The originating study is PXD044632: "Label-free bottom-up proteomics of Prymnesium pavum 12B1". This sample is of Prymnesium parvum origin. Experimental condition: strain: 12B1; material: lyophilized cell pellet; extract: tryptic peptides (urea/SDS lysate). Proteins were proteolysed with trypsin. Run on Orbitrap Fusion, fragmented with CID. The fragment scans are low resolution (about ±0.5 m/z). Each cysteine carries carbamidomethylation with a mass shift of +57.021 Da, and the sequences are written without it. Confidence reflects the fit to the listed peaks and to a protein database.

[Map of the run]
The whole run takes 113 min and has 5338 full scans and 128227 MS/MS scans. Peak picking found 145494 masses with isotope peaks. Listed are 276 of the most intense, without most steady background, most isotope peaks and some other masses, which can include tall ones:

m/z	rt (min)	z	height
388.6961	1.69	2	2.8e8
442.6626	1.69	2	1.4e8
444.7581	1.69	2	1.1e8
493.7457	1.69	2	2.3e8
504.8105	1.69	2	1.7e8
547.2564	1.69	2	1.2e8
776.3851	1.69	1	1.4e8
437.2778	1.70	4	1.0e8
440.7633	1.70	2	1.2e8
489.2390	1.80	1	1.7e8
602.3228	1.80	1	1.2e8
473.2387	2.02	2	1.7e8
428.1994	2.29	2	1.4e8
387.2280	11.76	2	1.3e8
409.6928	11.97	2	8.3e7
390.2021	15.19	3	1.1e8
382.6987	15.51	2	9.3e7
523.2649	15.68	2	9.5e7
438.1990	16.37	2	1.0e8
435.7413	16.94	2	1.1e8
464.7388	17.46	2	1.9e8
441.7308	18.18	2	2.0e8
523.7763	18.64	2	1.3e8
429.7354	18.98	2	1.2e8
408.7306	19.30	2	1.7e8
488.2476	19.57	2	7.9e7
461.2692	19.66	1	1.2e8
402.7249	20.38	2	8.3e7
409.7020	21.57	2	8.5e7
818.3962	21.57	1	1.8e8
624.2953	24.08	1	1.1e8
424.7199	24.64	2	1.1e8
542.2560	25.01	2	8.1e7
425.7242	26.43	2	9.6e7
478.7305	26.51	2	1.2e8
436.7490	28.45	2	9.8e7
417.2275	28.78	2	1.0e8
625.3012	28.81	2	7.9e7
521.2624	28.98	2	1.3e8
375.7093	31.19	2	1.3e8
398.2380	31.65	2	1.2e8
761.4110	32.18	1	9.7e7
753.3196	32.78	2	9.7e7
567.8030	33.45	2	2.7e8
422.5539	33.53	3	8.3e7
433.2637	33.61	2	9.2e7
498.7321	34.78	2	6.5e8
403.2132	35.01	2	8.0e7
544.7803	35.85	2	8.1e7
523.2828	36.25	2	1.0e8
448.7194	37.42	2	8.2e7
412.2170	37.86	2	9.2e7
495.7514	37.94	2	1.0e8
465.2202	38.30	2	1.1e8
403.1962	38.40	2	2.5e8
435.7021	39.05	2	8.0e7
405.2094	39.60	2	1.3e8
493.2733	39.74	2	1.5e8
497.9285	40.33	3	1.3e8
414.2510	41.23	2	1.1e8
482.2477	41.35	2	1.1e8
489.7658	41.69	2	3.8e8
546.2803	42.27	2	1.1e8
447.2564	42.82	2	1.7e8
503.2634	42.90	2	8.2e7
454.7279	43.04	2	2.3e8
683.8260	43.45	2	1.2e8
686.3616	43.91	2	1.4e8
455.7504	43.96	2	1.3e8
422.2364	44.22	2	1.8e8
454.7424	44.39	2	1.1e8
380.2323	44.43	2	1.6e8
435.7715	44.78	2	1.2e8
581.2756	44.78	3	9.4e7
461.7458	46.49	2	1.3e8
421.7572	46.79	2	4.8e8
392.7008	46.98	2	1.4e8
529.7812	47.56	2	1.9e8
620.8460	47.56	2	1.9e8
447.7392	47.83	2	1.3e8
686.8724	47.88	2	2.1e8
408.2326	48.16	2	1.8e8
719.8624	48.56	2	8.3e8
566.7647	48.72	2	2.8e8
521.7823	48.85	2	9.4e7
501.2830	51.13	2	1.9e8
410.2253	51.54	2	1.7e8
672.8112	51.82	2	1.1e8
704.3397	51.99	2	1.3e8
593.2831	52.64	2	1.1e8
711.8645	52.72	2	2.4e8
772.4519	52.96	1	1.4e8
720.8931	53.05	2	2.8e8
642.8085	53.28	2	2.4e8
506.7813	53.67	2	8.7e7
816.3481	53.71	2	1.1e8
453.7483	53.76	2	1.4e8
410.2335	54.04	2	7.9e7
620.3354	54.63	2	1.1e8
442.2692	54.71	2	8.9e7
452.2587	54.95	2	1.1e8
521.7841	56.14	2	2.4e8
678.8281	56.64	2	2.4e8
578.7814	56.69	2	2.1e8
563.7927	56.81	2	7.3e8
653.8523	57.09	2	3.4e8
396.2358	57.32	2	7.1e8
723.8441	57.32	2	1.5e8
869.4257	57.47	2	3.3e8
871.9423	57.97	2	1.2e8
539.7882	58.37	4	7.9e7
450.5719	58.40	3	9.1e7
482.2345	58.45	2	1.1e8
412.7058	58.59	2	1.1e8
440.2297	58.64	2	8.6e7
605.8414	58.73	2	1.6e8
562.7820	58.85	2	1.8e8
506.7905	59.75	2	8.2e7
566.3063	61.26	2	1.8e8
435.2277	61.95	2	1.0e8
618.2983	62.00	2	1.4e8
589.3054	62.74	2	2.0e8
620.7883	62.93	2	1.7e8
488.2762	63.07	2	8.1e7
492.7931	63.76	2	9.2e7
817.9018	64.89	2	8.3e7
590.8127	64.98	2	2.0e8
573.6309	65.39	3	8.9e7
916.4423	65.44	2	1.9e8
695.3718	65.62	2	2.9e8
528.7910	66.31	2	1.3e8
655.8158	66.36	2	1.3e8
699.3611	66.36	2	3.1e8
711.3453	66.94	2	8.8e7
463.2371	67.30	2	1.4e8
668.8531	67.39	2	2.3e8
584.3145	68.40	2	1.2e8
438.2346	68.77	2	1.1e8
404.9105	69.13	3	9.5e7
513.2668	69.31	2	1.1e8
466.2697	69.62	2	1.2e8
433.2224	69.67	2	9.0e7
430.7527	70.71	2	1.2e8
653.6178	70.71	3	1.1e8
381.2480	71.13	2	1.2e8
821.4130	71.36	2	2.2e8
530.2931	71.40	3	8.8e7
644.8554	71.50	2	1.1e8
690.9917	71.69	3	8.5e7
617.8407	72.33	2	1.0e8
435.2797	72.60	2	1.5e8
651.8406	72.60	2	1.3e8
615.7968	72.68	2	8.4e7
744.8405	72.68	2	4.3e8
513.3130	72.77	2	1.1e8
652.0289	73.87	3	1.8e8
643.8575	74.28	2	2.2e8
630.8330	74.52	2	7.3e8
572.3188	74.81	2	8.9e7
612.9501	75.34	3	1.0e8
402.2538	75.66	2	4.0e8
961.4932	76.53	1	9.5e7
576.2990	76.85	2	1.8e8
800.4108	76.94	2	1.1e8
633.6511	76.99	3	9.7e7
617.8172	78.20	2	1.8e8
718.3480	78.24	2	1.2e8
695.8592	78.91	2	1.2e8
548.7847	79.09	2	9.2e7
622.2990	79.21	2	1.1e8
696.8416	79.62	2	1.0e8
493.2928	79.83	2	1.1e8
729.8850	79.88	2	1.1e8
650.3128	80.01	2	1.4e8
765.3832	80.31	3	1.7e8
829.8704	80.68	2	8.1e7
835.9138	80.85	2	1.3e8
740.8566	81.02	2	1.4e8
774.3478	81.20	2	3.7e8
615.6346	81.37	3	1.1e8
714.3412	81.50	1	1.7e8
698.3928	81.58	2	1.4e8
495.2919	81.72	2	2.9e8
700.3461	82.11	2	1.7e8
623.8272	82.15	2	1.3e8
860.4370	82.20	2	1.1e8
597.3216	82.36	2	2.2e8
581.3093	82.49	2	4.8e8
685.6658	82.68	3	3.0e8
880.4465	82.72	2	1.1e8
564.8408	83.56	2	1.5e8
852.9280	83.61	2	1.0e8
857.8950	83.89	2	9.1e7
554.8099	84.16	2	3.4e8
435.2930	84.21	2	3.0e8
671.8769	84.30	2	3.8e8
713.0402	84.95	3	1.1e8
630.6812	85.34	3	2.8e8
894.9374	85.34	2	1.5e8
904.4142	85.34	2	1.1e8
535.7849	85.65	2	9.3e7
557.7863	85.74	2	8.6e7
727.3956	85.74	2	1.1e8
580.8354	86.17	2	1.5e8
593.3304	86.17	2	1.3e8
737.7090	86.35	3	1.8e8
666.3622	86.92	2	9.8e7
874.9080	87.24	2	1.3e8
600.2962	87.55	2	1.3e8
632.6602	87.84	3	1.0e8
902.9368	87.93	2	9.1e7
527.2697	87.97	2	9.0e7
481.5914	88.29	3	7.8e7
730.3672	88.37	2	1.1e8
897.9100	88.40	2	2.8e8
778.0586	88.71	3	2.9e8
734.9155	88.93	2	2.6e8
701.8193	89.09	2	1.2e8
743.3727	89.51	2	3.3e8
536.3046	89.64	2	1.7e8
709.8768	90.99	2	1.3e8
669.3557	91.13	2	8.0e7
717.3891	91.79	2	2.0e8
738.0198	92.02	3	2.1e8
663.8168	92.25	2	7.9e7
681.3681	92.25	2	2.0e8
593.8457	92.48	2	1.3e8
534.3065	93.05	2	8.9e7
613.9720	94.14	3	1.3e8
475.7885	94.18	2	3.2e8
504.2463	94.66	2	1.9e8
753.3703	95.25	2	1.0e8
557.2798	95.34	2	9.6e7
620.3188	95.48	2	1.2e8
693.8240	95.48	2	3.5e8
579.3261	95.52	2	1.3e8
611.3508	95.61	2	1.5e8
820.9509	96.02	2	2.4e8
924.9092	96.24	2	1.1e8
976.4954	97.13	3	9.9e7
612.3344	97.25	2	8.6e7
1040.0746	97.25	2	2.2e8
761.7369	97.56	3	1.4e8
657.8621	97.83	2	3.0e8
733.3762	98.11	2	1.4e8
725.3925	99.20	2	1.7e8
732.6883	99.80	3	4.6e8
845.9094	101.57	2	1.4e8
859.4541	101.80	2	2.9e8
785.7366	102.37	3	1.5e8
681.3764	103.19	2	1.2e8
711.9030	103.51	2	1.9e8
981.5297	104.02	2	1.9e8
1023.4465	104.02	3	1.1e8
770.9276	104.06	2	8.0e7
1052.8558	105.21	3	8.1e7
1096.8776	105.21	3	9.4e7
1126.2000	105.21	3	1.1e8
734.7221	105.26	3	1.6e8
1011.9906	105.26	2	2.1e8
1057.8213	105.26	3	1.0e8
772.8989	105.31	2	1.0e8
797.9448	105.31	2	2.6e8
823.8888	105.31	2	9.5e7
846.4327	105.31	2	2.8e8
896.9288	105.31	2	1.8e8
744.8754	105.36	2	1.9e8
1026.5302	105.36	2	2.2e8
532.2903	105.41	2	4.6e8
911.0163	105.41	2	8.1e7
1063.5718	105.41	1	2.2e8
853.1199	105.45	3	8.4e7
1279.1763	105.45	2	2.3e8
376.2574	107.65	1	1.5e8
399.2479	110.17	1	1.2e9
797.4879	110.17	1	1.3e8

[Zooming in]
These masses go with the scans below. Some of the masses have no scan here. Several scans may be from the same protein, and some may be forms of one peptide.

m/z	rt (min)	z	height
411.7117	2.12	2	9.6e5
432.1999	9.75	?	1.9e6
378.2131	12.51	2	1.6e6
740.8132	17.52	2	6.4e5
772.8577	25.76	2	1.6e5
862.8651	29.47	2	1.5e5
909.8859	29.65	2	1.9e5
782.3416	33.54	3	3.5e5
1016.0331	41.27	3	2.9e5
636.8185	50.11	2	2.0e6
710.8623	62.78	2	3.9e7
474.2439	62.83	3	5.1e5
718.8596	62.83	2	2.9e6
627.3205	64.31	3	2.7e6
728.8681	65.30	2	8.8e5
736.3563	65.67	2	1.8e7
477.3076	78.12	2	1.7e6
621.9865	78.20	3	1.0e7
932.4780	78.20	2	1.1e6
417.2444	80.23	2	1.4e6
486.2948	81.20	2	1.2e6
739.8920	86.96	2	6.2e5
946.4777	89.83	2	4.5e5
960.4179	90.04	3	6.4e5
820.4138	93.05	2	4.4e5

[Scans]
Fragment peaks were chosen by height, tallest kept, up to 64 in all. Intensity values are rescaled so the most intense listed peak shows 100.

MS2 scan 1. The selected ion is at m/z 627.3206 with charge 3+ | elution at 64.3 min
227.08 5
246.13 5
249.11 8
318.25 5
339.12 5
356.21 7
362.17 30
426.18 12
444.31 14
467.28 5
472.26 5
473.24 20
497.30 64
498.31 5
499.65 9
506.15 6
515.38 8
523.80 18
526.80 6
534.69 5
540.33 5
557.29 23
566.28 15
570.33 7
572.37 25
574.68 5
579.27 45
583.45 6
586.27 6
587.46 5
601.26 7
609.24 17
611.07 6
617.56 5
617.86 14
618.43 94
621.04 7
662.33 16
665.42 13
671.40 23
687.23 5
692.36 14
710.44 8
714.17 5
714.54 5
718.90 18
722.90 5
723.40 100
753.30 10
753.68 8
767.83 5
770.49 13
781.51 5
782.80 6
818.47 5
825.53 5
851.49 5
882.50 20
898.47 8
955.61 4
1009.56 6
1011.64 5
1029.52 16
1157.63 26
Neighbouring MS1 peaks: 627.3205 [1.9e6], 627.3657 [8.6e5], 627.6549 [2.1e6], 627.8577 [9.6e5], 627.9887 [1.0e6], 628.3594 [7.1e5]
Assigned peaks: {"y2 +AR": 246.13, "y5 +PPG": 497.30, "y5^2+": 249.11, "y7 +PE": 723.40, "y7^2+": 362.17, "y8 +Q": 851.49, "y9^2+ +M(+15.99)": 499.65, "y12^2+ +PVE": 662.33, "y13^2+ +L": 718.90, "b4": 444.31, "b5 +L": 557.29, "b8 +PVE": 882.50, "b9 +M(+15.99)": 1029.52, "b9^2+": 515.38, "b10 +Q": 1157.63, "b10^2+": 579.27, "b12^2+ +PE": 692.36, "y6-NH3": 609.24, "b5-NH3": 540.33, "b10-H2O^2+": 570.33, "y8^2+ or b4-H2O": 426.18, "y5 iso1": 498.31}
Ranking:
- SDLKLPVEM(+15.99)QPEPPGAR: 0.99
Protein: Translation initiation factor 5A C-terminal domain-containing protein (AB1Y20_016830, A0AB34IC86)

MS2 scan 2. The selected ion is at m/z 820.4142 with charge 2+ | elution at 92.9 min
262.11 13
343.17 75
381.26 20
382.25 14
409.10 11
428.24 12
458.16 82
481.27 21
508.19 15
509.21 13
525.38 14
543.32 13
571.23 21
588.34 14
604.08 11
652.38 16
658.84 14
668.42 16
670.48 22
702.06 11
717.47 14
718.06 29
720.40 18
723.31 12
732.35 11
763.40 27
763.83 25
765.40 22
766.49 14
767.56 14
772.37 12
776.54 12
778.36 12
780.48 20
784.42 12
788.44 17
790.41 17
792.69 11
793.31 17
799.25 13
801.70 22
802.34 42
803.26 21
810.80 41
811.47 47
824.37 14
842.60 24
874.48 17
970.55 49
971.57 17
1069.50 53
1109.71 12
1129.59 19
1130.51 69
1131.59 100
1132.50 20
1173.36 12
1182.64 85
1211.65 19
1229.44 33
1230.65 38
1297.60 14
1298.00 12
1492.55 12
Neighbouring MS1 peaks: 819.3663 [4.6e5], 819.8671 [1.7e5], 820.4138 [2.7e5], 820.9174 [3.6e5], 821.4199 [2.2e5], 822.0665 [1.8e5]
Assigned peaks: {"y3 +PAR": 343.17, "y4 +D": 458.16, "y5 +L": 571.23, "y8 +GDV": 842.60, "y9 +Q": 970.55, "y14^2+": 720.40, "b11": 1069.50, "b12 +L": 1182.64, "b13 +D": 1297.60, "b8-H2O": 780.48, "b7-H2O or y6-H2O": 652.38, "y6 or b7": 670.48, "prec-H2O^2+": 811.47, "y9 iso1": 971.57}
Ranking:
- (+42.01)-ASPATSLQGDVLDPAR: 0.99
Protein: Uncharacterized protein (AB1Y20_022062, A0AB34JGT4)

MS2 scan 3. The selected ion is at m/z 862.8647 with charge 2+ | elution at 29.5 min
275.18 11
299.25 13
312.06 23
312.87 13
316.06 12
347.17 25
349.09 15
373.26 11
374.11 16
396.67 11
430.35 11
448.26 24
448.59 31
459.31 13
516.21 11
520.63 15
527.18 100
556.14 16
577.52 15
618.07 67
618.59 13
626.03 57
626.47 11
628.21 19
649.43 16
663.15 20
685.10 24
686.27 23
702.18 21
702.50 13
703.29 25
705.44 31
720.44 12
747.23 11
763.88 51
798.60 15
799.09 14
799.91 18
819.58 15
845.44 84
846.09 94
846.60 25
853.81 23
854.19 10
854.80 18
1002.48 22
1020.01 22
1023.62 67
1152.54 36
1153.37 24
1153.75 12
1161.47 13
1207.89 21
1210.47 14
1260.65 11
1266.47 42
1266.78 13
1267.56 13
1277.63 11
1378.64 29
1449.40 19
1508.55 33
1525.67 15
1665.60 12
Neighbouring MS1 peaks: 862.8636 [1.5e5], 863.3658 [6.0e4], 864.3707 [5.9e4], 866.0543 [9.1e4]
Assigned peaks: {"y3 +ATR": 347.17, "y4 +T": 448.59, "y5 +E": 577.52, "y6 +Q": 705.44, "y9 +CSA": 1023.62, "y10 +E": 1152.54, "y11 +N": 1266.47, "y13 +CV": 1525.67, "b4": 459.31, "b6 +NE": 702.18, "b11": 1277.63, "b12 +T": 1378.64, "y4-H2O": 430.35, "b5-NH3": 556.14, "b9-H2O": 1002.48, "b11-NH3": 1260.65, "prec-H2O^2+": 853.81, "y10 iso1": 1153.37}
Ranking:
- AQCVNECSAQETATR: 0.99
Protein: SPX domain-containing protein (AB1Y20_016632, A0AB34IE37)

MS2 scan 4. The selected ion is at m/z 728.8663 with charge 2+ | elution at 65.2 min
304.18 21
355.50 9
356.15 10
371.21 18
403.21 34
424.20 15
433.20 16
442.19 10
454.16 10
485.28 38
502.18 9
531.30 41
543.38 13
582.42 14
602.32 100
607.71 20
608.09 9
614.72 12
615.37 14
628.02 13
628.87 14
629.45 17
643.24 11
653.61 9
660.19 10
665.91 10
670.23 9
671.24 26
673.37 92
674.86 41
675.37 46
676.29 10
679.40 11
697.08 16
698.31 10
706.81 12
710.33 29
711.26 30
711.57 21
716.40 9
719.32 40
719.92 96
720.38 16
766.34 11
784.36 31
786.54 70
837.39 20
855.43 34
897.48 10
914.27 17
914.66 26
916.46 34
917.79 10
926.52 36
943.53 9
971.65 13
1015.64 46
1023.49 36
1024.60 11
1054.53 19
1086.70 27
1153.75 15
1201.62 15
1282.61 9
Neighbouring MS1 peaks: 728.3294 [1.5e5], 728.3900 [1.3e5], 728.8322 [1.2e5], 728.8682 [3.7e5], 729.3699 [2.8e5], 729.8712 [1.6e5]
Assigned peaks: {"y2 +ER": 304.18, "y3 +V": 403.21, "y4 +Q": 531.30, "y5 +A": 602.32, "y6 +A": 673.37, "y7 +L": 786.54, "y8 +Q": 914.66, "y9 +T": 1015.64, "y10 +A": 1086.70, "y11 +D": 1201.62, "b4": 371.21, "b5 +A": 442.19, "b6 +T": 543.38, "b7 +Q": 671.24, "b8 +L": 784.36, "b9 +A": 855.43, "b10 +A": 926.52, "b11 +Q": 1054.53, "b13 +VE": 1282.61, "y8-NH3": 897.48, "b5-H2O": 424.20, "b8-H2O": 766.34, "b9-H2O": 837.39, "prec-H2O^2+": 719.92}
Ranking:
- SPADATQLAAQVER: 0.99
Protein: Uncharacterized protein (AB1Y20_014849, A0AB34JZM5)

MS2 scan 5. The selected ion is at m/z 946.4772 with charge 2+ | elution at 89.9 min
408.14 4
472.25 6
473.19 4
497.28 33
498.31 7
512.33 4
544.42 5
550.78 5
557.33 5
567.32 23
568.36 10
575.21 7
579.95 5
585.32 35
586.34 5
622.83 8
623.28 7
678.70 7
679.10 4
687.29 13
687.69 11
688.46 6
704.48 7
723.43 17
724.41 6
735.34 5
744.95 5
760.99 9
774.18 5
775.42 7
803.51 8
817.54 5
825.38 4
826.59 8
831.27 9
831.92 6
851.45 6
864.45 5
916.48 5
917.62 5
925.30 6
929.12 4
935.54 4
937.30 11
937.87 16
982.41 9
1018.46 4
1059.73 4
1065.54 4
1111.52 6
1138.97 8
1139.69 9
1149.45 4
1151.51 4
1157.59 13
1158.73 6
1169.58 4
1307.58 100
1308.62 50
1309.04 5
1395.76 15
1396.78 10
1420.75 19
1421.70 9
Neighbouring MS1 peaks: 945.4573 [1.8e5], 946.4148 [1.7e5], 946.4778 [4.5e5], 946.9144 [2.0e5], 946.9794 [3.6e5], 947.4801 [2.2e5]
Relative to scan 1, the neutral mass is about 12.00 Da heavier. The peaks in common include scan 1's y5, y7 and y8. Moved by the same mass: that scan's b10 to 1169.58.
Assigned peaks: {"y5": 497.28, "y7 +PE": 723.43, "y8 +Q": 851.45, "y9 +M": 982.41, "y10 +E": 1111.52, "y12 +PV": 1307.58, "y13 +L": 1420.75, "b4": 472.25, "b5 +L": 585.32, "b10": 1169.58, "b12 +PE": 1395.76, "b5-H2O": 567.32, "b10-H2O": 1151.51, "a5": 557.33, "prec-H2O^2+": 937.30, "y5 iso1": 498.31, "b5 iso1": 586.34, "y7 iso1": 724.41, "y12 iso1": 1308.62, "b12 iso1": 1396.78, "y13 iso1": 1421.70}
Ranking:
- (+27.99)-SDLKLPVEMQPEPPGAR: 0.85
Protein: Translation initiation factor 5A C-terminal domain-containing protein (AB1Y20_016830, A0AB34IC86)

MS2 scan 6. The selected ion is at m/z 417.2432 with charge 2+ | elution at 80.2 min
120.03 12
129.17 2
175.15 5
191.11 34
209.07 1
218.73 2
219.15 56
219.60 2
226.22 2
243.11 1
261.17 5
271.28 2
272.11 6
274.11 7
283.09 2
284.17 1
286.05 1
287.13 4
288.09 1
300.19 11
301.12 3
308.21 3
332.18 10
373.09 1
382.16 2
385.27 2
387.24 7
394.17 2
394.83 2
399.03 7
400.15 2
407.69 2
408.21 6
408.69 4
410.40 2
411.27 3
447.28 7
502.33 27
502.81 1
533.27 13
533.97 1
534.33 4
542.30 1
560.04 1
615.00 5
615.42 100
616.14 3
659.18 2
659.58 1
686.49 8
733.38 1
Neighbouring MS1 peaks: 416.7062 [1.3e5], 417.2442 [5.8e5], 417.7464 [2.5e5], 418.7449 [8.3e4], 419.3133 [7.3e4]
Assigned peaks: {"y1 +R": 175.15, "y2 +V": 274.11, "y3 +I": 387.24, "y4 +D": 502.33, "y5 +L": 615.42, "y5^2+": 308.21, "y6 +A": 686.49, "b2 +FA": 219.15, "b3 +L": 332.18, "b4 +D": 447.28, "a2": 191.11}
Ranking:
- FALDIVR: 0.95
Protein: Uncharacterized protein (AB1Y20_014849, A0AB34JZM5)

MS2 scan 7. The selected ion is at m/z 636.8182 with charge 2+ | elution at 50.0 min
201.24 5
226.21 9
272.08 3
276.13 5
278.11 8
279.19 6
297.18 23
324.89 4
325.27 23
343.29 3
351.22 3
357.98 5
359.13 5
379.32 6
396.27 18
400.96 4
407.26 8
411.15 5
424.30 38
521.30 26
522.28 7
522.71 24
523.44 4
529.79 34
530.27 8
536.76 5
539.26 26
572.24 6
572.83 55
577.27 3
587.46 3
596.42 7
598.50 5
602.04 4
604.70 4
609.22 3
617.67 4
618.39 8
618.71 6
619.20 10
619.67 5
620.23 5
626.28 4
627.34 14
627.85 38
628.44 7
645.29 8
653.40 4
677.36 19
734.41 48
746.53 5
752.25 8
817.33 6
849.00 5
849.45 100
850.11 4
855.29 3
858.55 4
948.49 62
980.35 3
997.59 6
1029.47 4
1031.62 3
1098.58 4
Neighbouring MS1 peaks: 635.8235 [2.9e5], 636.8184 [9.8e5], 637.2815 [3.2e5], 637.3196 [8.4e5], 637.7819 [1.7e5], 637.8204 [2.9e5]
Assigned peaks: {"y2 +TR": 276.13, "y3 +M": 407.26, "y4 +N": 521.30, "y6 +GV": 677.36, "y7 +G": 734.41, "y8 +D": 849.45, "y9 +V": 948.49, "y11^2+ +PV": 572.83, "b3 +AGP": 226.21, "b4 +V": 325.27, "b5 +V": 424.30, "b6 +D": 539.26, "b7 +G": 596.42, "b8 +G": 653.40, "b11 +VNM": 997.59, "b12 +T": 1098.58, "y10-H2O": 1029.47, "a4": 297.18, "a5": 396.27, "prec-H2O^2+": 627.85, "y4 iso1": 522.28}
Ranking:
- AGPVVDGGVNMTR: 0.99
Protein: non-specific serine/threonine protein kinase (AB1Y20_015819, A0AB34K1A5)

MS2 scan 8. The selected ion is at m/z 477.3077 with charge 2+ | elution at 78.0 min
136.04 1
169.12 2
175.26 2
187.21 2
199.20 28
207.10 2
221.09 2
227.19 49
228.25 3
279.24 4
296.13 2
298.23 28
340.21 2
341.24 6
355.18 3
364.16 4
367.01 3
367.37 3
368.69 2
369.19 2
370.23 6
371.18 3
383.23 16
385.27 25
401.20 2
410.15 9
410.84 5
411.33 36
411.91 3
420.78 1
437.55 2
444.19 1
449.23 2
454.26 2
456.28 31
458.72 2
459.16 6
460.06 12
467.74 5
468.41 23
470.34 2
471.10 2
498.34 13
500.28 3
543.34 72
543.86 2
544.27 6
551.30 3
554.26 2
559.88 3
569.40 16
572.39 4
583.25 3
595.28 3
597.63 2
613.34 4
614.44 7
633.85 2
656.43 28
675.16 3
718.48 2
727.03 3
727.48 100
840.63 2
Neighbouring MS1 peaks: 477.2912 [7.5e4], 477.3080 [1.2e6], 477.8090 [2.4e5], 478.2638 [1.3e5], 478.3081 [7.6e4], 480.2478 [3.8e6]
Assigned peaks: {"y3 +PLR": 385.27, "y4 +A": 456.28, "y5 +S": 543.34, "y6 +L": 656.43, "y7 +A": 727.48, "b2 +LL": 227.19, "b3 +A": 298.23, "b4 +L": 411.33, "b5 +S": 498.34, "b6 +A": 569.40, "b6-H2O": 551.30, "a2": 199.20, "a4": 383.23, "prec-H2O^2+": 468.41}
Ranking:
- LLALSAPLR: 0.98
Protein: Mitochondrial import receptor subunit TOM7 homolog (AB1Y20_003774, A0AB34J7K7)

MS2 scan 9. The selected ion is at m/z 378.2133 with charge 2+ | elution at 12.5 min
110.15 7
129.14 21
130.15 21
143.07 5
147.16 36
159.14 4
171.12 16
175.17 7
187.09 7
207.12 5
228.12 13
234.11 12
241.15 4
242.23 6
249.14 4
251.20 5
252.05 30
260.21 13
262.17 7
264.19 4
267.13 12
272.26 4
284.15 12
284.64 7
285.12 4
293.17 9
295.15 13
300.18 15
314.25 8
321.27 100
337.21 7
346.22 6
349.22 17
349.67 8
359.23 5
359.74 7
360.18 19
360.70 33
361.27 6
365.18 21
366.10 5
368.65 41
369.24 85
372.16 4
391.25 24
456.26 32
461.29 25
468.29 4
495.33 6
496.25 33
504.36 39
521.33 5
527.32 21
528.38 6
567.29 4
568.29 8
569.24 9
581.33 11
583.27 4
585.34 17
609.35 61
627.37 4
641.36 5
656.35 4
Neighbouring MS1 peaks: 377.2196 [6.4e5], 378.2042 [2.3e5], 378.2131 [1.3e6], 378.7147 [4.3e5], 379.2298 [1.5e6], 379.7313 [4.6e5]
Assigned peaks: {"y1 +K": 147.16, "y2 +I": 260.21, "y3 +M": 391.25, "y4 +I": 504.36, "y5 +H": 641.36, "y5^2+": 321.27, "y6^2+ +G": 349.67, "b3 +GGH": 252.05, "b4 +I": 365.18, "b5 +M": 496.25, "b6 +I": 609.35, "y1-H2O": 129.14, "y2-H2O": 242.23, "b3-H2O": 234.11, "a4": 337.21, "a5": 468.29, "a6": 581.33, "prec-H2O^2+": 369.24, "Imm-H": 110.15, "b4 iso1": 366.10}
Ranking:
- GGHIMIK: 0.99
Protein: Translation initiation factor 5A C-terminal domain-containing protein (AB1Y20_016830, A0AB34IC86)

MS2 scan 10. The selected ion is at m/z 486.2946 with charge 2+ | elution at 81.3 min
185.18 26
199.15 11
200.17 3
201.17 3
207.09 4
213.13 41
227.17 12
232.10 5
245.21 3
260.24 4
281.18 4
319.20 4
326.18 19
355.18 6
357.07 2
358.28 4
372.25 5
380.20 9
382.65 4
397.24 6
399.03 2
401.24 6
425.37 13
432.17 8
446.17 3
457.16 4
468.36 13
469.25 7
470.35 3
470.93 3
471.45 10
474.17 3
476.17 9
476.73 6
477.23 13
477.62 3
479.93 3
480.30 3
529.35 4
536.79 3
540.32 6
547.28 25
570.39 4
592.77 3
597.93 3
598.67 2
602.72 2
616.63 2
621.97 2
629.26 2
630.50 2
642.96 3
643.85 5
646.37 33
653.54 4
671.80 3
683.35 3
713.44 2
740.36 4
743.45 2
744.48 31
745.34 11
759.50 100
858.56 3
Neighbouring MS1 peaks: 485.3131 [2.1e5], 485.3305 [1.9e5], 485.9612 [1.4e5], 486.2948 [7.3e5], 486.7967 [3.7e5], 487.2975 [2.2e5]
Assigned peaks: {"y2 +GR": 232.10, "y3 +S": 319.20, "y4 +L": 432.17, "y5 +D": 547.28, "y6 +V": 646.37, "y7 +L": 759.50, "y7^2+": 380.20, "y8 +V": 858.56, "b2 +LV": 213.13, "b3 +L": 326.18, "b4 +V": 425.37, "b5 +D": 540.32, "b6 +L": 653.54, "b7 +S": 740.36, "y6-NH3": 629.26, "a2": 185.18, "prec-H2O^2+": 477.23}
Ranking:
- LVLVDLSGR: 0.99
Protein: Uncharacterized protein (AB1Y20_014849, A0AB34JZM5)

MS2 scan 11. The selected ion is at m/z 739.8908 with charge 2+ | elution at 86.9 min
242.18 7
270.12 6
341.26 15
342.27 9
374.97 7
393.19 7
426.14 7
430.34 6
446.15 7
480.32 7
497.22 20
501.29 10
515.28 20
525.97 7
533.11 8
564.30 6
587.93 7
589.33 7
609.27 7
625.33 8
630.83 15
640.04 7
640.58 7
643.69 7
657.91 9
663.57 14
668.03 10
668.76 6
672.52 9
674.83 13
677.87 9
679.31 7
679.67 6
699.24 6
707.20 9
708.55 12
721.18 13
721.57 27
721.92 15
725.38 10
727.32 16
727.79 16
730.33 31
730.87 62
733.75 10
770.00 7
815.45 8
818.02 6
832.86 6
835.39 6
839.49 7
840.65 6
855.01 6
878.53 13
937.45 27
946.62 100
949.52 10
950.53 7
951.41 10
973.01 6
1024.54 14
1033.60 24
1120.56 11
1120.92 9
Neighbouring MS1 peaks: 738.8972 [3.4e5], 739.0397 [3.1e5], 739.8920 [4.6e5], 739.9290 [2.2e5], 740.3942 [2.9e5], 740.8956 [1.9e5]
Assigned peaks: {"y4": 564.30, "y5 +D": 679.31, "y8 +PAV": 946.62, "y9 +S": 1033.60, "y10 +S": 1120.56, "y12^2+ +SA": 640.04, "b5": 446.15, "b6 +S": 533.11, "b4-H2O": 341.26, "b6-H2O": 515.28, "prec-H2O^2+": 730.87}
Ranking:
- LSSASSPAVDYLLR: 0.90
Protein: RING-type E3 ubiquitin transferase (AB1Y20_010945, A0AB34IS57)

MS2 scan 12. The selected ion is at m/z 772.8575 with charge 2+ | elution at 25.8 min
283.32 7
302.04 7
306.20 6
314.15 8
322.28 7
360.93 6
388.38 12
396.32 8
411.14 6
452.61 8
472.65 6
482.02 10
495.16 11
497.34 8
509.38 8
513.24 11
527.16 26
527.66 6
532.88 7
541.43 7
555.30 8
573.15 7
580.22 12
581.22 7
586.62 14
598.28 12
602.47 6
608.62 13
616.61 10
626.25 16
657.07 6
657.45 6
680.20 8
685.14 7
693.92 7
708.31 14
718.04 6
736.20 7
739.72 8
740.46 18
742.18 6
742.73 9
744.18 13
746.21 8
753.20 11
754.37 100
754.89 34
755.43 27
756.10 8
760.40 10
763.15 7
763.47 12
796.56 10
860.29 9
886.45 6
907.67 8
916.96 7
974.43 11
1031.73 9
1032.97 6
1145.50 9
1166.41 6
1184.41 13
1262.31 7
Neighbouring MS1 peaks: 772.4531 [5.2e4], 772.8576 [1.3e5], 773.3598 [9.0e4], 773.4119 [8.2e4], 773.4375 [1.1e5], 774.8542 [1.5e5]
Assigned peaks: {"y6": 602.47, "y10": 860.29, "y12 +GG": 974.43, "y13 +G": 1031.73, "y15 +GG": 1145.50, "b12": 685.14, "b13 +G": 742.18, "b19": 1184.41, "b19-H2O": 1166.41}
Ranking:
- GGGGGGGGGGGGGGGSAGLSVR: 0.90
Protein: Uncharacterized protein (AB1Y20_016558, A0AB34IDW2)

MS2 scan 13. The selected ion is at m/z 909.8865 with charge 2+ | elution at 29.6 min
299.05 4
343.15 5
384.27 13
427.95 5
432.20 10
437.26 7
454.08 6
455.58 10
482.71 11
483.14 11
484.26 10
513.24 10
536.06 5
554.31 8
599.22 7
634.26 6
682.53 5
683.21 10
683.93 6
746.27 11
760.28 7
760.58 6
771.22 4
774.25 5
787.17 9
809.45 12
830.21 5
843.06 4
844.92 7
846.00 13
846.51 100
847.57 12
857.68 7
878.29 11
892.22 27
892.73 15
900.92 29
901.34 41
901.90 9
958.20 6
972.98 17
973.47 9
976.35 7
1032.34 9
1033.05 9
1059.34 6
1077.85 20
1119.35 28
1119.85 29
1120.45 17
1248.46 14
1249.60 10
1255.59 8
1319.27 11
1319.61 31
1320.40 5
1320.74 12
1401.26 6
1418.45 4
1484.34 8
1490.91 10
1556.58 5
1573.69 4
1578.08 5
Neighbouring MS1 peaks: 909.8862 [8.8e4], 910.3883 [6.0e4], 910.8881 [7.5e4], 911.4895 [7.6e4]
Assigned peaks: {"y4": 432.20, "y6 +SD": 634.26, "y8 +PD": 846.51, "y10 +GE": 1032.34, "y11 +S": 1119.35, "y12 +E": 1248.46, "y13 +A": 1319.61, "y14 +V": 1418.45, "b8": 787.17, "b10 +GE": 973.47, "b16": 1573.69, "y3-H2O": 299.05, "y9-NH3": 958.20, "b4-NH3": 384.27, "b5-NH3": 483.14, "b6-NH3": 554.31, "b7-NH3": 683.21, "b13-NH3": 1255.59, "b15-H2O": 1484.34, "b16-NH3": 1556.58, "prec-H2O^2+": 900.92, "y8 iso1": 847.57, "y12 iso1": 1249.60}
Ranking:
- QNSAVAESGEPDSDDAAR: 0.99
Protein: Molybdate-anion transporter (AB1Y20_011666, A0AB34IIT7)

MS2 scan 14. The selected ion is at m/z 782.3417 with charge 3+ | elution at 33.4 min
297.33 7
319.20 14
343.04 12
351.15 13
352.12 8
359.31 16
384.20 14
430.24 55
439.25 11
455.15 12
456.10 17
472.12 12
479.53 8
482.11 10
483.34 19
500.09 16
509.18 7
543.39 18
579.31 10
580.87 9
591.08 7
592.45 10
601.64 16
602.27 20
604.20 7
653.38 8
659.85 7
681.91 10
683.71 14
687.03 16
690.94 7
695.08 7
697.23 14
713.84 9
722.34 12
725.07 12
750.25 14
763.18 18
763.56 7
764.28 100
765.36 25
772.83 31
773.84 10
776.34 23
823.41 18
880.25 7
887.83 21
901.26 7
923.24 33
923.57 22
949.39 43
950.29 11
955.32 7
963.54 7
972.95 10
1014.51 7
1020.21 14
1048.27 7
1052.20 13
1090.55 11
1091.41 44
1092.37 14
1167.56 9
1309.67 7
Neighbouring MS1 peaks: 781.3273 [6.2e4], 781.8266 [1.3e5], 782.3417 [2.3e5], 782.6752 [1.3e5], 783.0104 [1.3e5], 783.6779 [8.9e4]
Assigned peaks: {"y4": 430.24, "y11^2+": 580.87, "y13^2+ +PD": 687.03, "y17^2+": 887.83, "y17^3+": 592.45, "y18^2+ +A": 923.24, "y19^2+ +V": 972.95, "y21^2+ +SA": 1052.20, "b5": 500.09, "b18^2+": 901.26, "b4-NH3": 384.20, "b10-H2O": 955.32, "b19-H2O^2+": 949.39, "y6^2+ or b7^2+": 351.15}
Ranking:
- QNSAVAESGEPDSDDAARDPSAR: 0.99
Protein: Molybdate-anion transporter (AB1Y20_011666, A0AB34IIT7)

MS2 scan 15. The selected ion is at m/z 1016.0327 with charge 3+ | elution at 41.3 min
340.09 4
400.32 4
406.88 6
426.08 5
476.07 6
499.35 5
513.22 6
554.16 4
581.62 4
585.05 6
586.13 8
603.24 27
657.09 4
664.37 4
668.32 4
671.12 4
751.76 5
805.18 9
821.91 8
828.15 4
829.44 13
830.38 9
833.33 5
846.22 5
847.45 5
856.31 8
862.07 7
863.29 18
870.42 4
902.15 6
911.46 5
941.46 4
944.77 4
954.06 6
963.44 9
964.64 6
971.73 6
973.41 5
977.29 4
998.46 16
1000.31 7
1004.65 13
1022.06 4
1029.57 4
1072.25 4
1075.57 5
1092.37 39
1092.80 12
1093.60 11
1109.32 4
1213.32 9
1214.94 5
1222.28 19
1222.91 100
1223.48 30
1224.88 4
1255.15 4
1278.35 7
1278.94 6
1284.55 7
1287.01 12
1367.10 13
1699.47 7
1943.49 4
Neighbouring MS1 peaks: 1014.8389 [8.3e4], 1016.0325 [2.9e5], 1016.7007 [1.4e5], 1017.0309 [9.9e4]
Assigned peaks: {"y7": 829.44, "y13^2+": 805.18, "y18^2+": 1092.37, "y20^2+ +PY": 1222.91, "y22^3+ +CQ": 911.46, "b5": 603.24, "b7 +PY": 863.29, "b18^2+": 1109.32, "y20-H2O^2+": 1213.32, "b5-NH3": 586.13, "y7 iso1": 830.38}
Ranking:
- GEQCQPYPECSTTCDECDPSCSNHK: 0.90
Protein: Sulfite exporter TauE/SafE (AB1Y20_001462, A0AB34KC38)

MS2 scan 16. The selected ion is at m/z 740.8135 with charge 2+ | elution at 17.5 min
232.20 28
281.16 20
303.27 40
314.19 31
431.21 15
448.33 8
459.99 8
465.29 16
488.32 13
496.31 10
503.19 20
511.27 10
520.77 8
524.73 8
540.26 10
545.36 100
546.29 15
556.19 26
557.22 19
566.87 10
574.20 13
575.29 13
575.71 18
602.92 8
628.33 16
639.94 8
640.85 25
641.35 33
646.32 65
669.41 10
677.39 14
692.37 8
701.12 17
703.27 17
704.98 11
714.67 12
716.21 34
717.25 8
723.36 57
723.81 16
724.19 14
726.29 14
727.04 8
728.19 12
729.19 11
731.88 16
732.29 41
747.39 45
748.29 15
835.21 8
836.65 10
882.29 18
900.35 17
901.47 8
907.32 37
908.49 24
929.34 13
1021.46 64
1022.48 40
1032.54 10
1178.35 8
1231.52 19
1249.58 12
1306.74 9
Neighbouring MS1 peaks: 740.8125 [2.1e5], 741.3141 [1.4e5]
Assigned peaks: {"y2 +GR": 232.20, "y3 +A": 303.27, "y4 +Q": 431.21, "y5 +G": 488.32, "y6 +G": 545.36, "y7 +T": 646.32, "y8 +T": 747.39, "y9 +C": 907.32, "y10 +N": 1021.46, "y10^2+": 511.27, "y12^2+ +MQ": 640.85, "b4": 459.99, "b5 +N": 574.20, "b7 +CT": 835.21, "b11": 1178.35, "b12 +A": 1249.58, "y7-H2O": 628.33, "b3-H2O": 314.19, "b5-H2O": 556.19, "b6-H2O": 716.21, "b10-H2O": 1032.54, "b12-H2O": 1231.52, "prec-H2O^2+": 732.29, "y8 iso1": 748.29, "y9 iso1": 908.49, "y10 iso1": 1022.48}
Ranking:
- EAMQNCTTGGQAGR: 0.99
Protein: non-specific serine/threonine protein kinase (AB1Y20_015819, A0AB34K1A5)

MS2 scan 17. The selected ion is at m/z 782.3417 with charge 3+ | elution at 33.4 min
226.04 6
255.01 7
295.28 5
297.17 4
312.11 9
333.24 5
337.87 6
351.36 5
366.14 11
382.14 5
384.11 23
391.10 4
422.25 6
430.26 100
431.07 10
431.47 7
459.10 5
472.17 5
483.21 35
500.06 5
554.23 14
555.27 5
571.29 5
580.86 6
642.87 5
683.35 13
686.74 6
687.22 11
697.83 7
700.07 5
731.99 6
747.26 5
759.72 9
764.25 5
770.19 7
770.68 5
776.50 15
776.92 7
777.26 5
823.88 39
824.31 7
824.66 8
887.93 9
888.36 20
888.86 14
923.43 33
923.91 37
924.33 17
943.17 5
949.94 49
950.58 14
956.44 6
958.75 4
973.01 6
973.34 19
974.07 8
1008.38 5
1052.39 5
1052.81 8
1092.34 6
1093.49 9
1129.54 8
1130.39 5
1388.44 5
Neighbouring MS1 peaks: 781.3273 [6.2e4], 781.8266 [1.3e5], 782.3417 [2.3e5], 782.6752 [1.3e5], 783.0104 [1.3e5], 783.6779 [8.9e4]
The same precursor as scan 14 and at about the same time. The peaks in common include scan 14's b5, y4, y11^2+, y13^2+, y18^2+ and y19^2+.
Assigned peaks: {"y3 +SAR": 333.24, "y4 +P": 430.26, "y8^2+": 422.25, "y11^2+ +SDD": 580.86, "y13^2+ +PD": 687.22, "y17^2+": 888.36, "y18^2+ +A": 923.43, "y19^2+ +V": 973.01, "y20^2+ +A": 1008.38, "b5": 500.06, "b6 +A": 571.29, "b10": 973.34, "b2-NH3": 226.04, "b3-H2O": 312.11, "b4-NH3": 384.11, "b5-NH3": 483.21, "b6-NH3": 554.23, "b10-NH3": 956.44, "y6-H2O or b7-NH3": 683.35, "prec-H2O^3+": 776.50, "y4 iso1": 431.07, "b6-NH3 iso1": 555.27}
Ranking:
- QNSAVAESGEPDSDDAARDPSAR: 0.99
Protein: Molybdate-anion transporter (AB1Y20_011666, A0AB34IIT7)

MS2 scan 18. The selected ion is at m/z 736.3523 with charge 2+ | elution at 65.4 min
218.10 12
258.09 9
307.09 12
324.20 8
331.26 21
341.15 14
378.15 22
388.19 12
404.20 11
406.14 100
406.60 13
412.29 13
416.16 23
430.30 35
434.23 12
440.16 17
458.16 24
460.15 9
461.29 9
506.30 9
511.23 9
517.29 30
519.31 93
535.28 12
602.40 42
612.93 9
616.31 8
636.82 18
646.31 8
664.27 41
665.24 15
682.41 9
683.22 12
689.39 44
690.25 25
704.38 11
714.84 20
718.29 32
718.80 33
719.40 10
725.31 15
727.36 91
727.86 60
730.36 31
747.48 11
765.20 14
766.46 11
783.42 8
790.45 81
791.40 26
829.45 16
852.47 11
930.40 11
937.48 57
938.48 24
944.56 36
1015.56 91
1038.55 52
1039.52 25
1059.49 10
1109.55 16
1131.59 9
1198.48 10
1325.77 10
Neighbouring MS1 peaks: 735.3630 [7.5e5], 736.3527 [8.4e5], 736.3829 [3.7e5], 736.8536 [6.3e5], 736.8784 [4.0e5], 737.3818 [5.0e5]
Assigned peaks: {"y2 +AK": 218.10, "y6": 602.40, "y7 +S": 689.39, "y8 +T": 790.45, "y9 +F": 937.48, "y10 +T": 1038.55, "y11 +A": 1109.55, "b5": 434.23, "b6 +T": 535.28, "b7 +F": 682.41, "b8 +T": 783.42, "b14": 1325.77, "b5-H2O": 416.16, "b6-H2O": 517.29, "b7-H2O": 664.27, "b9-H2O": 852.47, "prec-H2O^2+": 727.36, "b7-H2O iso1": 665.24, "y7 iso1": 690.25, "y8 iso1": 791.40, "y9 iso1": 938.48, "y10 iso1": 1039.52}
Ranking:
- GFGTATFTSPSEAAK: 0.99
Protein: RRM domain-containing protein (AB1Y20_018680, A0AB34JNY2)

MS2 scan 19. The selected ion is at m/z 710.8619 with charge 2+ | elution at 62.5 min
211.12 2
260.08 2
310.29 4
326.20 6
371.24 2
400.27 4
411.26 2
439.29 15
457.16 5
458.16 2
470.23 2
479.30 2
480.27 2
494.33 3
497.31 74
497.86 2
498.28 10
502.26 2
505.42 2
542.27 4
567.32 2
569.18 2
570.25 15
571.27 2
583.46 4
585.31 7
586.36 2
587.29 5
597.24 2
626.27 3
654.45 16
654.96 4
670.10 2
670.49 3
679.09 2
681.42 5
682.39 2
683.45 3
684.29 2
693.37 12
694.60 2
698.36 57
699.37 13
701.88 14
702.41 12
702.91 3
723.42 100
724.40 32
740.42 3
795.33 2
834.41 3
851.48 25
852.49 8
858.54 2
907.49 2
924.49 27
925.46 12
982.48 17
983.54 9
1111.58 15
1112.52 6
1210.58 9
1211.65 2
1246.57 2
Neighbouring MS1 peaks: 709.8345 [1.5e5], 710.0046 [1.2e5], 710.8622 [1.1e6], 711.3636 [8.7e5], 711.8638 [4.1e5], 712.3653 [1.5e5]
Against scan 1, this peptide measures about 459.23 Da lighter. The peaks in common include scan 1's y5, y7 and y8. Shifted by that mass: scan 1's b9 to 570.25 (b5 here), b10 to 698.36 (b6 here).
Assigned peaks: {"y4": 400.27, "y5 +P": 497.31, "y6 +E": 626.27, "y7 +P": 723.42, "y8 +Q": 851.48, "y9 +M": 982.48, "y10 +E": 1111.58, "y11 +V": 1210.58, "y12^2+ +P": 654.45, "b2 +LP": 211.12, "b3 +V": 310.29, "b4 +E": 439.29, "b5 +M": 570.25, "b6 +Q": 698.36, "b8 +PE": 924.49, "b12": 1246.57, "y5-H2O": 479.30, "y8-NH3": 834.41, "b6-NH3": 681.42, "b8-NH3": 907.49, "a5": 542.27, "prec-H2O^2+": 701.88, "b5 iso1": 571.27, "b6-NH3 iso1": 682.39, "b6 iso1": 699.37, "y7 iso1": 724.40, "y8 iso1": 852.49, "b8 iso1": 925.46, "y9 iso1": 983.54, "y10 iso1": 1112.52, "y11 iso1": 1211.65}
Ranking:
- LPVEMQPEPPGAR: 0.99
Protein: Translation initiation factor 5A C-terminal domain-containing protein (AB1Y20_016830, A0AB34IC86)

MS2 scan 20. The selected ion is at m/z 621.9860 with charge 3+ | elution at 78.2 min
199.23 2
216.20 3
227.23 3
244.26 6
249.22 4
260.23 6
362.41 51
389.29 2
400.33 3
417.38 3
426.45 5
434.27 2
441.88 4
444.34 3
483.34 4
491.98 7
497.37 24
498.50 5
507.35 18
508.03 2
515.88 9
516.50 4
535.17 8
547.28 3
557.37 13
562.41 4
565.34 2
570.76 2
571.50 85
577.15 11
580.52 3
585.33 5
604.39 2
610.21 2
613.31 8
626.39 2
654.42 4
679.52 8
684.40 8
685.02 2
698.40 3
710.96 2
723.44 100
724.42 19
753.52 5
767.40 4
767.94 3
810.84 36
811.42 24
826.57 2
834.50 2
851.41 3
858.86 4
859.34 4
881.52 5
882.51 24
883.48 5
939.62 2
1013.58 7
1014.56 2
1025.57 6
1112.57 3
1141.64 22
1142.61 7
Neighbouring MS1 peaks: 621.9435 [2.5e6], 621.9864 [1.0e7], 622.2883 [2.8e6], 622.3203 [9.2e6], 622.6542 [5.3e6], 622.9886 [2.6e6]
Relative to scan 1, the neutral mass is about 16.00 Da lighter. Recurring here: scan 1's b4, b5, b8, y5, y5^2+, y7, y7^2+ and y8. Moved by the same mass, divided by the ion's charge: that scan's b9 to 1013.58, b9^2+ to 507.35, b10 to 1141.64, b10^2+ to 571.50, b12^2+ to 684.40.
Assigned peaks: {"y4": 400.33, "y5 +P": 497.37, "y5^2+": 249.22, "y6 +E": 626.39, "y7 +P": 723.44, "y7^2+": 362.41, "y8 +Q": 851.41, "y9^2+ +M": 491.98, "b4": 444.34, "b5 +L": 557.37, "b7 +PV": 753.52, "b8 +E": 882.51, "b8^2+": 441.88, "b9 +M": 1013.58, "b9^2+": 507.35, "b10 +Q": 1141.64, "b10^2+": 571.50, "b12^2+ +PE": 684.40, "y8-NH3": 834.50, "y5 iso1": 498.50, "y7 iso1": 724.42, "b8 iso1": 883.48, "b9 iso1": 1014.56, "b10 iso1": 1142.61}
Ranking:
- SDLKLPVEMQPEPPGAR: 0.99
Protein: Translation initiation factor 5A C-terminal domain-containing protein (AB1Y20_016830, A0AB34IC86)

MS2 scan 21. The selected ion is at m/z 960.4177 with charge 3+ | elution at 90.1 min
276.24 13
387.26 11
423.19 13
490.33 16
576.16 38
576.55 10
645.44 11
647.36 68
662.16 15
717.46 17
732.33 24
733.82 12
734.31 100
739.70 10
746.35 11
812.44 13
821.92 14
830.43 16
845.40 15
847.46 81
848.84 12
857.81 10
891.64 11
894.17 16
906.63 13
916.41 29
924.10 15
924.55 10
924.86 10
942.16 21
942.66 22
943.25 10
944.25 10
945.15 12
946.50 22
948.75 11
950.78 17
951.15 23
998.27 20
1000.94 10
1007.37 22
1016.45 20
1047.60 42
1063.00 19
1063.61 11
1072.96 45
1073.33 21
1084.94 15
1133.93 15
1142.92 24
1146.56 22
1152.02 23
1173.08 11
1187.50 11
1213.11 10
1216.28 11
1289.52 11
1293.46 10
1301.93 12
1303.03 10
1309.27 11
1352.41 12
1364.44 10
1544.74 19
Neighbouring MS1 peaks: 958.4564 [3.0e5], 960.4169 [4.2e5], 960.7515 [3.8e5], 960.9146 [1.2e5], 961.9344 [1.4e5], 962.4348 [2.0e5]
Assigned peaks: {"y2 +TR": 276.24, "y5 +NGE": 576.16, "y6 +A": 647.36, "y7 +S": 734.31, "y8 +L": 847.46, "y9 +V": 946.50, "y10 +T": 1047.60, "y11 +V": 1146.56, "y21^2+": 1173.08, "b3 +KEE": 387.26, "b15^2+": 916.41, "b17^2+ +TV": 1016.45, "b18^2+ +L": 1072.96, "b20^2+ +SA": 1152.02, "y8-NH3": 830.43, "b14-H2O^2+": 857.81, "b17-H2O^2+": 1007.37}
Ranking:
- KEEFQCM(+15.99)DVDDDGFVTVLSANGETR as its M+1 isotope: 0.99
Protein: Translation initiation factor 5A C-terminal domain-containing protein (AB1Y20_016830, A0AB34IC86)

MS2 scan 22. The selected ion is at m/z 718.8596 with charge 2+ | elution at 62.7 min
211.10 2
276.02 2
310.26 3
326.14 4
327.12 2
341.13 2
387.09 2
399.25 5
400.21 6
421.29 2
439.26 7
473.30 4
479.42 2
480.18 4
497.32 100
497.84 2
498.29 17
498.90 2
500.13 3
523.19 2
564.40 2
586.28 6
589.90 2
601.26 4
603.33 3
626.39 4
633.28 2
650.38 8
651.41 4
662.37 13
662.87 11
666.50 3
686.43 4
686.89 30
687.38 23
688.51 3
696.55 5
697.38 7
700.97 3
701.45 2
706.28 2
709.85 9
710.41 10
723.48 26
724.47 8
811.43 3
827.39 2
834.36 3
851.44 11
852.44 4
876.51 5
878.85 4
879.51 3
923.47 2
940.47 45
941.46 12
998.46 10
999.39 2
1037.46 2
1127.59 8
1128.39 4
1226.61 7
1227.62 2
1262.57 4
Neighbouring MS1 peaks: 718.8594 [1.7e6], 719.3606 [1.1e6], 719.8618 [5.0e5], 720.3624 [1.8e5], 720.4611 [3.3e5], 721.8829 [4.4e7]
Relative to scan 19, this peptide measures about 16.00 Da heavier. Recurring here: scan 19's b2, b3, b4, y4, y5, y6, y7 and y8. Shifted by that mass: that scan's b5 to 586.28, b8 to 940.47, b12 to 1262.57, y9 to 998.46, y10 to 1127.59.
Assigned peaks: {"y4": 400.21, "y5 +P": 497.32, "y6 +E": 626.39, "y7 +P": 723.48, "y8 +Q": 851.44, "y9 +M(+15.99)": 998.46, "y10 +E": 1127.59, "y11 +V": 1226.61, "y12^2+ +P": 662.37, "b2 +LP": 211.10, "b3 +V": 310.26, "b4 +E": 439.26, "b5 +M(+15.99)": 586.28, "b7 +QP": 811.43, "b8 +E": 940.47, "b9 +P": 1037.46, "b12 +PGA": 1262.57, "y5-NH3": 480.18, "y8-NH3": 834.36, "b4-H2O": 421.29, "b6-NH3": 697.38, "b8-NH3": 923.47, "a6": 686.43, "prec-H2O^2+": 709.85, "y7 iso1": 724.47, "y8 iso1": 852.44, "b8 iso1": 941.46, "y9 iso1": 999.39, "y10 iso1": 1128.39, "y11 iso1": 1227.62}
Ranking:
- LPVEM(+15.99)QPEPPGAR: 0.99
Protein: Translation initiation factor 5A C-terminal domain-containing protein (AB1Y20_016830, A0AB34IC86)

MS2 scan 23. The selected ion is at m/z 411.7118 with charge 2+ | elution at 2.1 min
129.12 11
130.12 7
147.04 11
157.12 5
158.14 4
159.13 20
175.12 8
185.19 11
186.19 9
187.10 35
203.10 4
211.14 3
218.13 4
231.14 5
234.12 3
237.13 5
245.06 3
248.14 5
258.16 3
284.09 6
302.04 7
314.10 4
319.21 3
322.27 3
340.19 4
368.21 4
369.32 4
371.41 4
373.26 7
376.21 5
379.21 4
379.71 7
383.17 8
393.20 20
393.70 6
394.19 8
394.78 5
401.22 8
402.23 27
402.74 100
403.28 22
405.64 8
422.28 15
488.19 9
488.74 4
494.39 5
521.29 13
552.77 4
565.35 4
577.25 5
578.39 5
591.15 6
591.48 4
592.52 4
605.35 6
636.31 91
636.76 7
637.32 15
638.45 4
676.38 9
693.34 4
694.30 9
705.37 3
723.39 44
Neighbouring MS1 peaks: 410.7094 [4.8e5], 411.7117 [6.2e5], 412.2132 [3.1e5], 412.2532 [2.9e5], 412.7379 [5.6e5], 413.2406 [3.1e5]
Assigned peaks: {"y1 +K": 147.04, "y2 +S": 234.12, "y4 +ST": 422.28, "y5 +V": 521.29, "y6 +D": 636.31, "y7 +S": 723.39, "b2 +VS": 187.10, "b3 +D": 302.04, "b4 +V": 401.22, "b5 +S": 488.19, "b7 +TS": 676.38, "y1-H2O": 129.12, "y7-H2O": 705.37, "b3-H2O": 284.09, "b4-H2O": 383.17, "a2": 159.13, "prec-H2O^2+": 402.74}
Ranking:
- VSDVSTSK: 0.99
Protein: Translation initiation factor 5A C-terminal domain-containing protein (AB1Y20_016830, A0AB34IC86)

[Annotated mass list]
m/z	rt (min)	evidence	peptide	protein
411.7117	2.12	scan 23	VSDVSTSK	Translation initiation factor 5A C-terminal domain-containing protein (A0AB34IC86)
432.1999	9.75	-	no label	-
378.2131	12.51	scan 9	GGHIMIK	Translation initiation factor 5A C-terminal domain-containing protein (A0AB34IC86)
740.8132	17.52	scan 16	EAMQNCTTGGQAGR	non-specific serine/threonine protein kinase (A0AB34K1A5)
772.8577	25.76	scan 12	GGGGGGGGGGGGGGGSAGLSVR	Uncharacterized protein (A0AB34IDW2)
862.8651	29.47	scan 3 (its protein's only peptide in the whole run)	AQCVNECSAQETATR	SPX domain-containing protein (A0AB34IE37) (rests on one peptide)
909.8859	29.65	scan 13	QNSAVAESGEPDSDDAAR	Molybdate-anion transporter (A0AB34IIT7)
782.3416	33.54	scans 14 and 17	QNSAVAESGEPDSDDAARDPSAR	Molybdate-anion transporter (A0AB34IIT7)
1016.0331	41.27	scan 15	GEQCQPYPECSTTCDECDPSCSNHK	Sulfite exporter TauE/SafE (A0AB34KC38)
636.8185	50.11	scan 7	AGPVVDGGVNMTR	non-specific serine/threonine protein kinase (A0AB34K1A5)
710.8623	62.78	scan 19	LPVEMQPEPPGAR	Translation initiation factor 5A C-terminal domain-containing protein (A0AB34IC86)
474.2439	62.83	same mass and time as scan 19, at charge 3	LPVEMQPEPPGAR	Translation initiation factor 5A C-terminal domain-containing protein (A0AB34IC86)
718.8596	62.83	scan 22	LPVEM(+15.99)QPEPPGAR	Translation initiation factor 5A C-terminal domain-containing protein (A0AB34IC86)
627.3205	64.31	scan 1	SDLKLPVEM(+15.99)QPEPPGAR	Translation initiation factor 5A C-terminal domain-containing protein (A0AB34IC86)
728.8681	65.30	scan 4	SPADATQLAAQVER	Uncharacterized protein (A0AB34JZM5)
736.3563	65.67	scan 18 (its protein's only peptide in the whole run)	GFGTATFTSPSEAAK	RRM domain-containing protein (A0AB34JNY2) (rests on one peptide)
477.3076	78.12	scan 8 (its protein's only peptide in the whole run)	LLALSAPLR	Mitochondrial import receptor subunit TOM7 homolog (A0AB34J7K7) (rests on one peptide)
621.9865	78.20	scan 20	SDLKLPVEMQPEPPGAR	Translation initiation factor 5A C-terminal domain-containing protein (A0AB34IC86)
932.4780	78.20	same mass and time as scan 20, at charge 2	SDLKLPVEMQPEPPGAR	Translation initiation factor 5A C-terminal domain-containing protein (A0AB34IC86)
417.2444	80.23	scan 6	FALDIVR	Uncharacterized protein (A0AB34JZM5)
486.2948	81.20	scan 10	LVLVDLSGR	Uncharacterized protein (A0AB34JZM5)
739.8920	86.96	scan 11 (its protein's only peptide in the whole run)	LSSASSPAVDYLLR	RING-type E3 ubiquitin transferase (A0AB34IS57) (rests on one peptide)
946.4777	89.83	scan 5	(+27.99)-SDLKLPVEMQPEPPGAR	Translation initiation factor 5A C-terminal domain-containing protein (A0AB34IC86)
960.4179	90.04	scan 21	KEEFQCM(+15.99)DVDDDGFVTVLSANGETR as its M+1 isotope	Translation initiation factor 5A C-terminal domain-containing protein (A0AB34IC86)
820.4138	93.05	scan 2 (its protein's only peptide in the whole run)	(+42.01)-ASPATSLQGDVLDPAR	Uncharacterized protein (A0AB34JGT4) (rests on one peptide)

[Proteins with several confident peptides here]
- Scans 1, 5, 9, 19, 20, 21, 22 and 23: 5 peptides of Translation initiation factor 5A C-terminal domain-containing protein (AB1Y20_016830, A0AB34IC86). These scans cover residues 72-78, 84-91 and 130-171 of its 210 residues.
- Scans 4, 6 and 10: 3 peptides of Uncharacterized protein (AB1Y20_014849, A0AB34JZM5). These scans cover residues 17-30, 314-320 and 437-445 of its 721 residues.
- Scans 7 and 16: 2 peptides of non-specific serine/threonine protein kinase (AB1Y20_015819, A0AB34K1A5). These scans cover residues 346-358 and 497-510 of its 601 residues.
- Scans 13, 14 and 17: 2 peptides of Molybdate-anion transporter (AB1Y20_011666, A0AB34IIT7). These scans cover residues 319-341 of its 558 residues.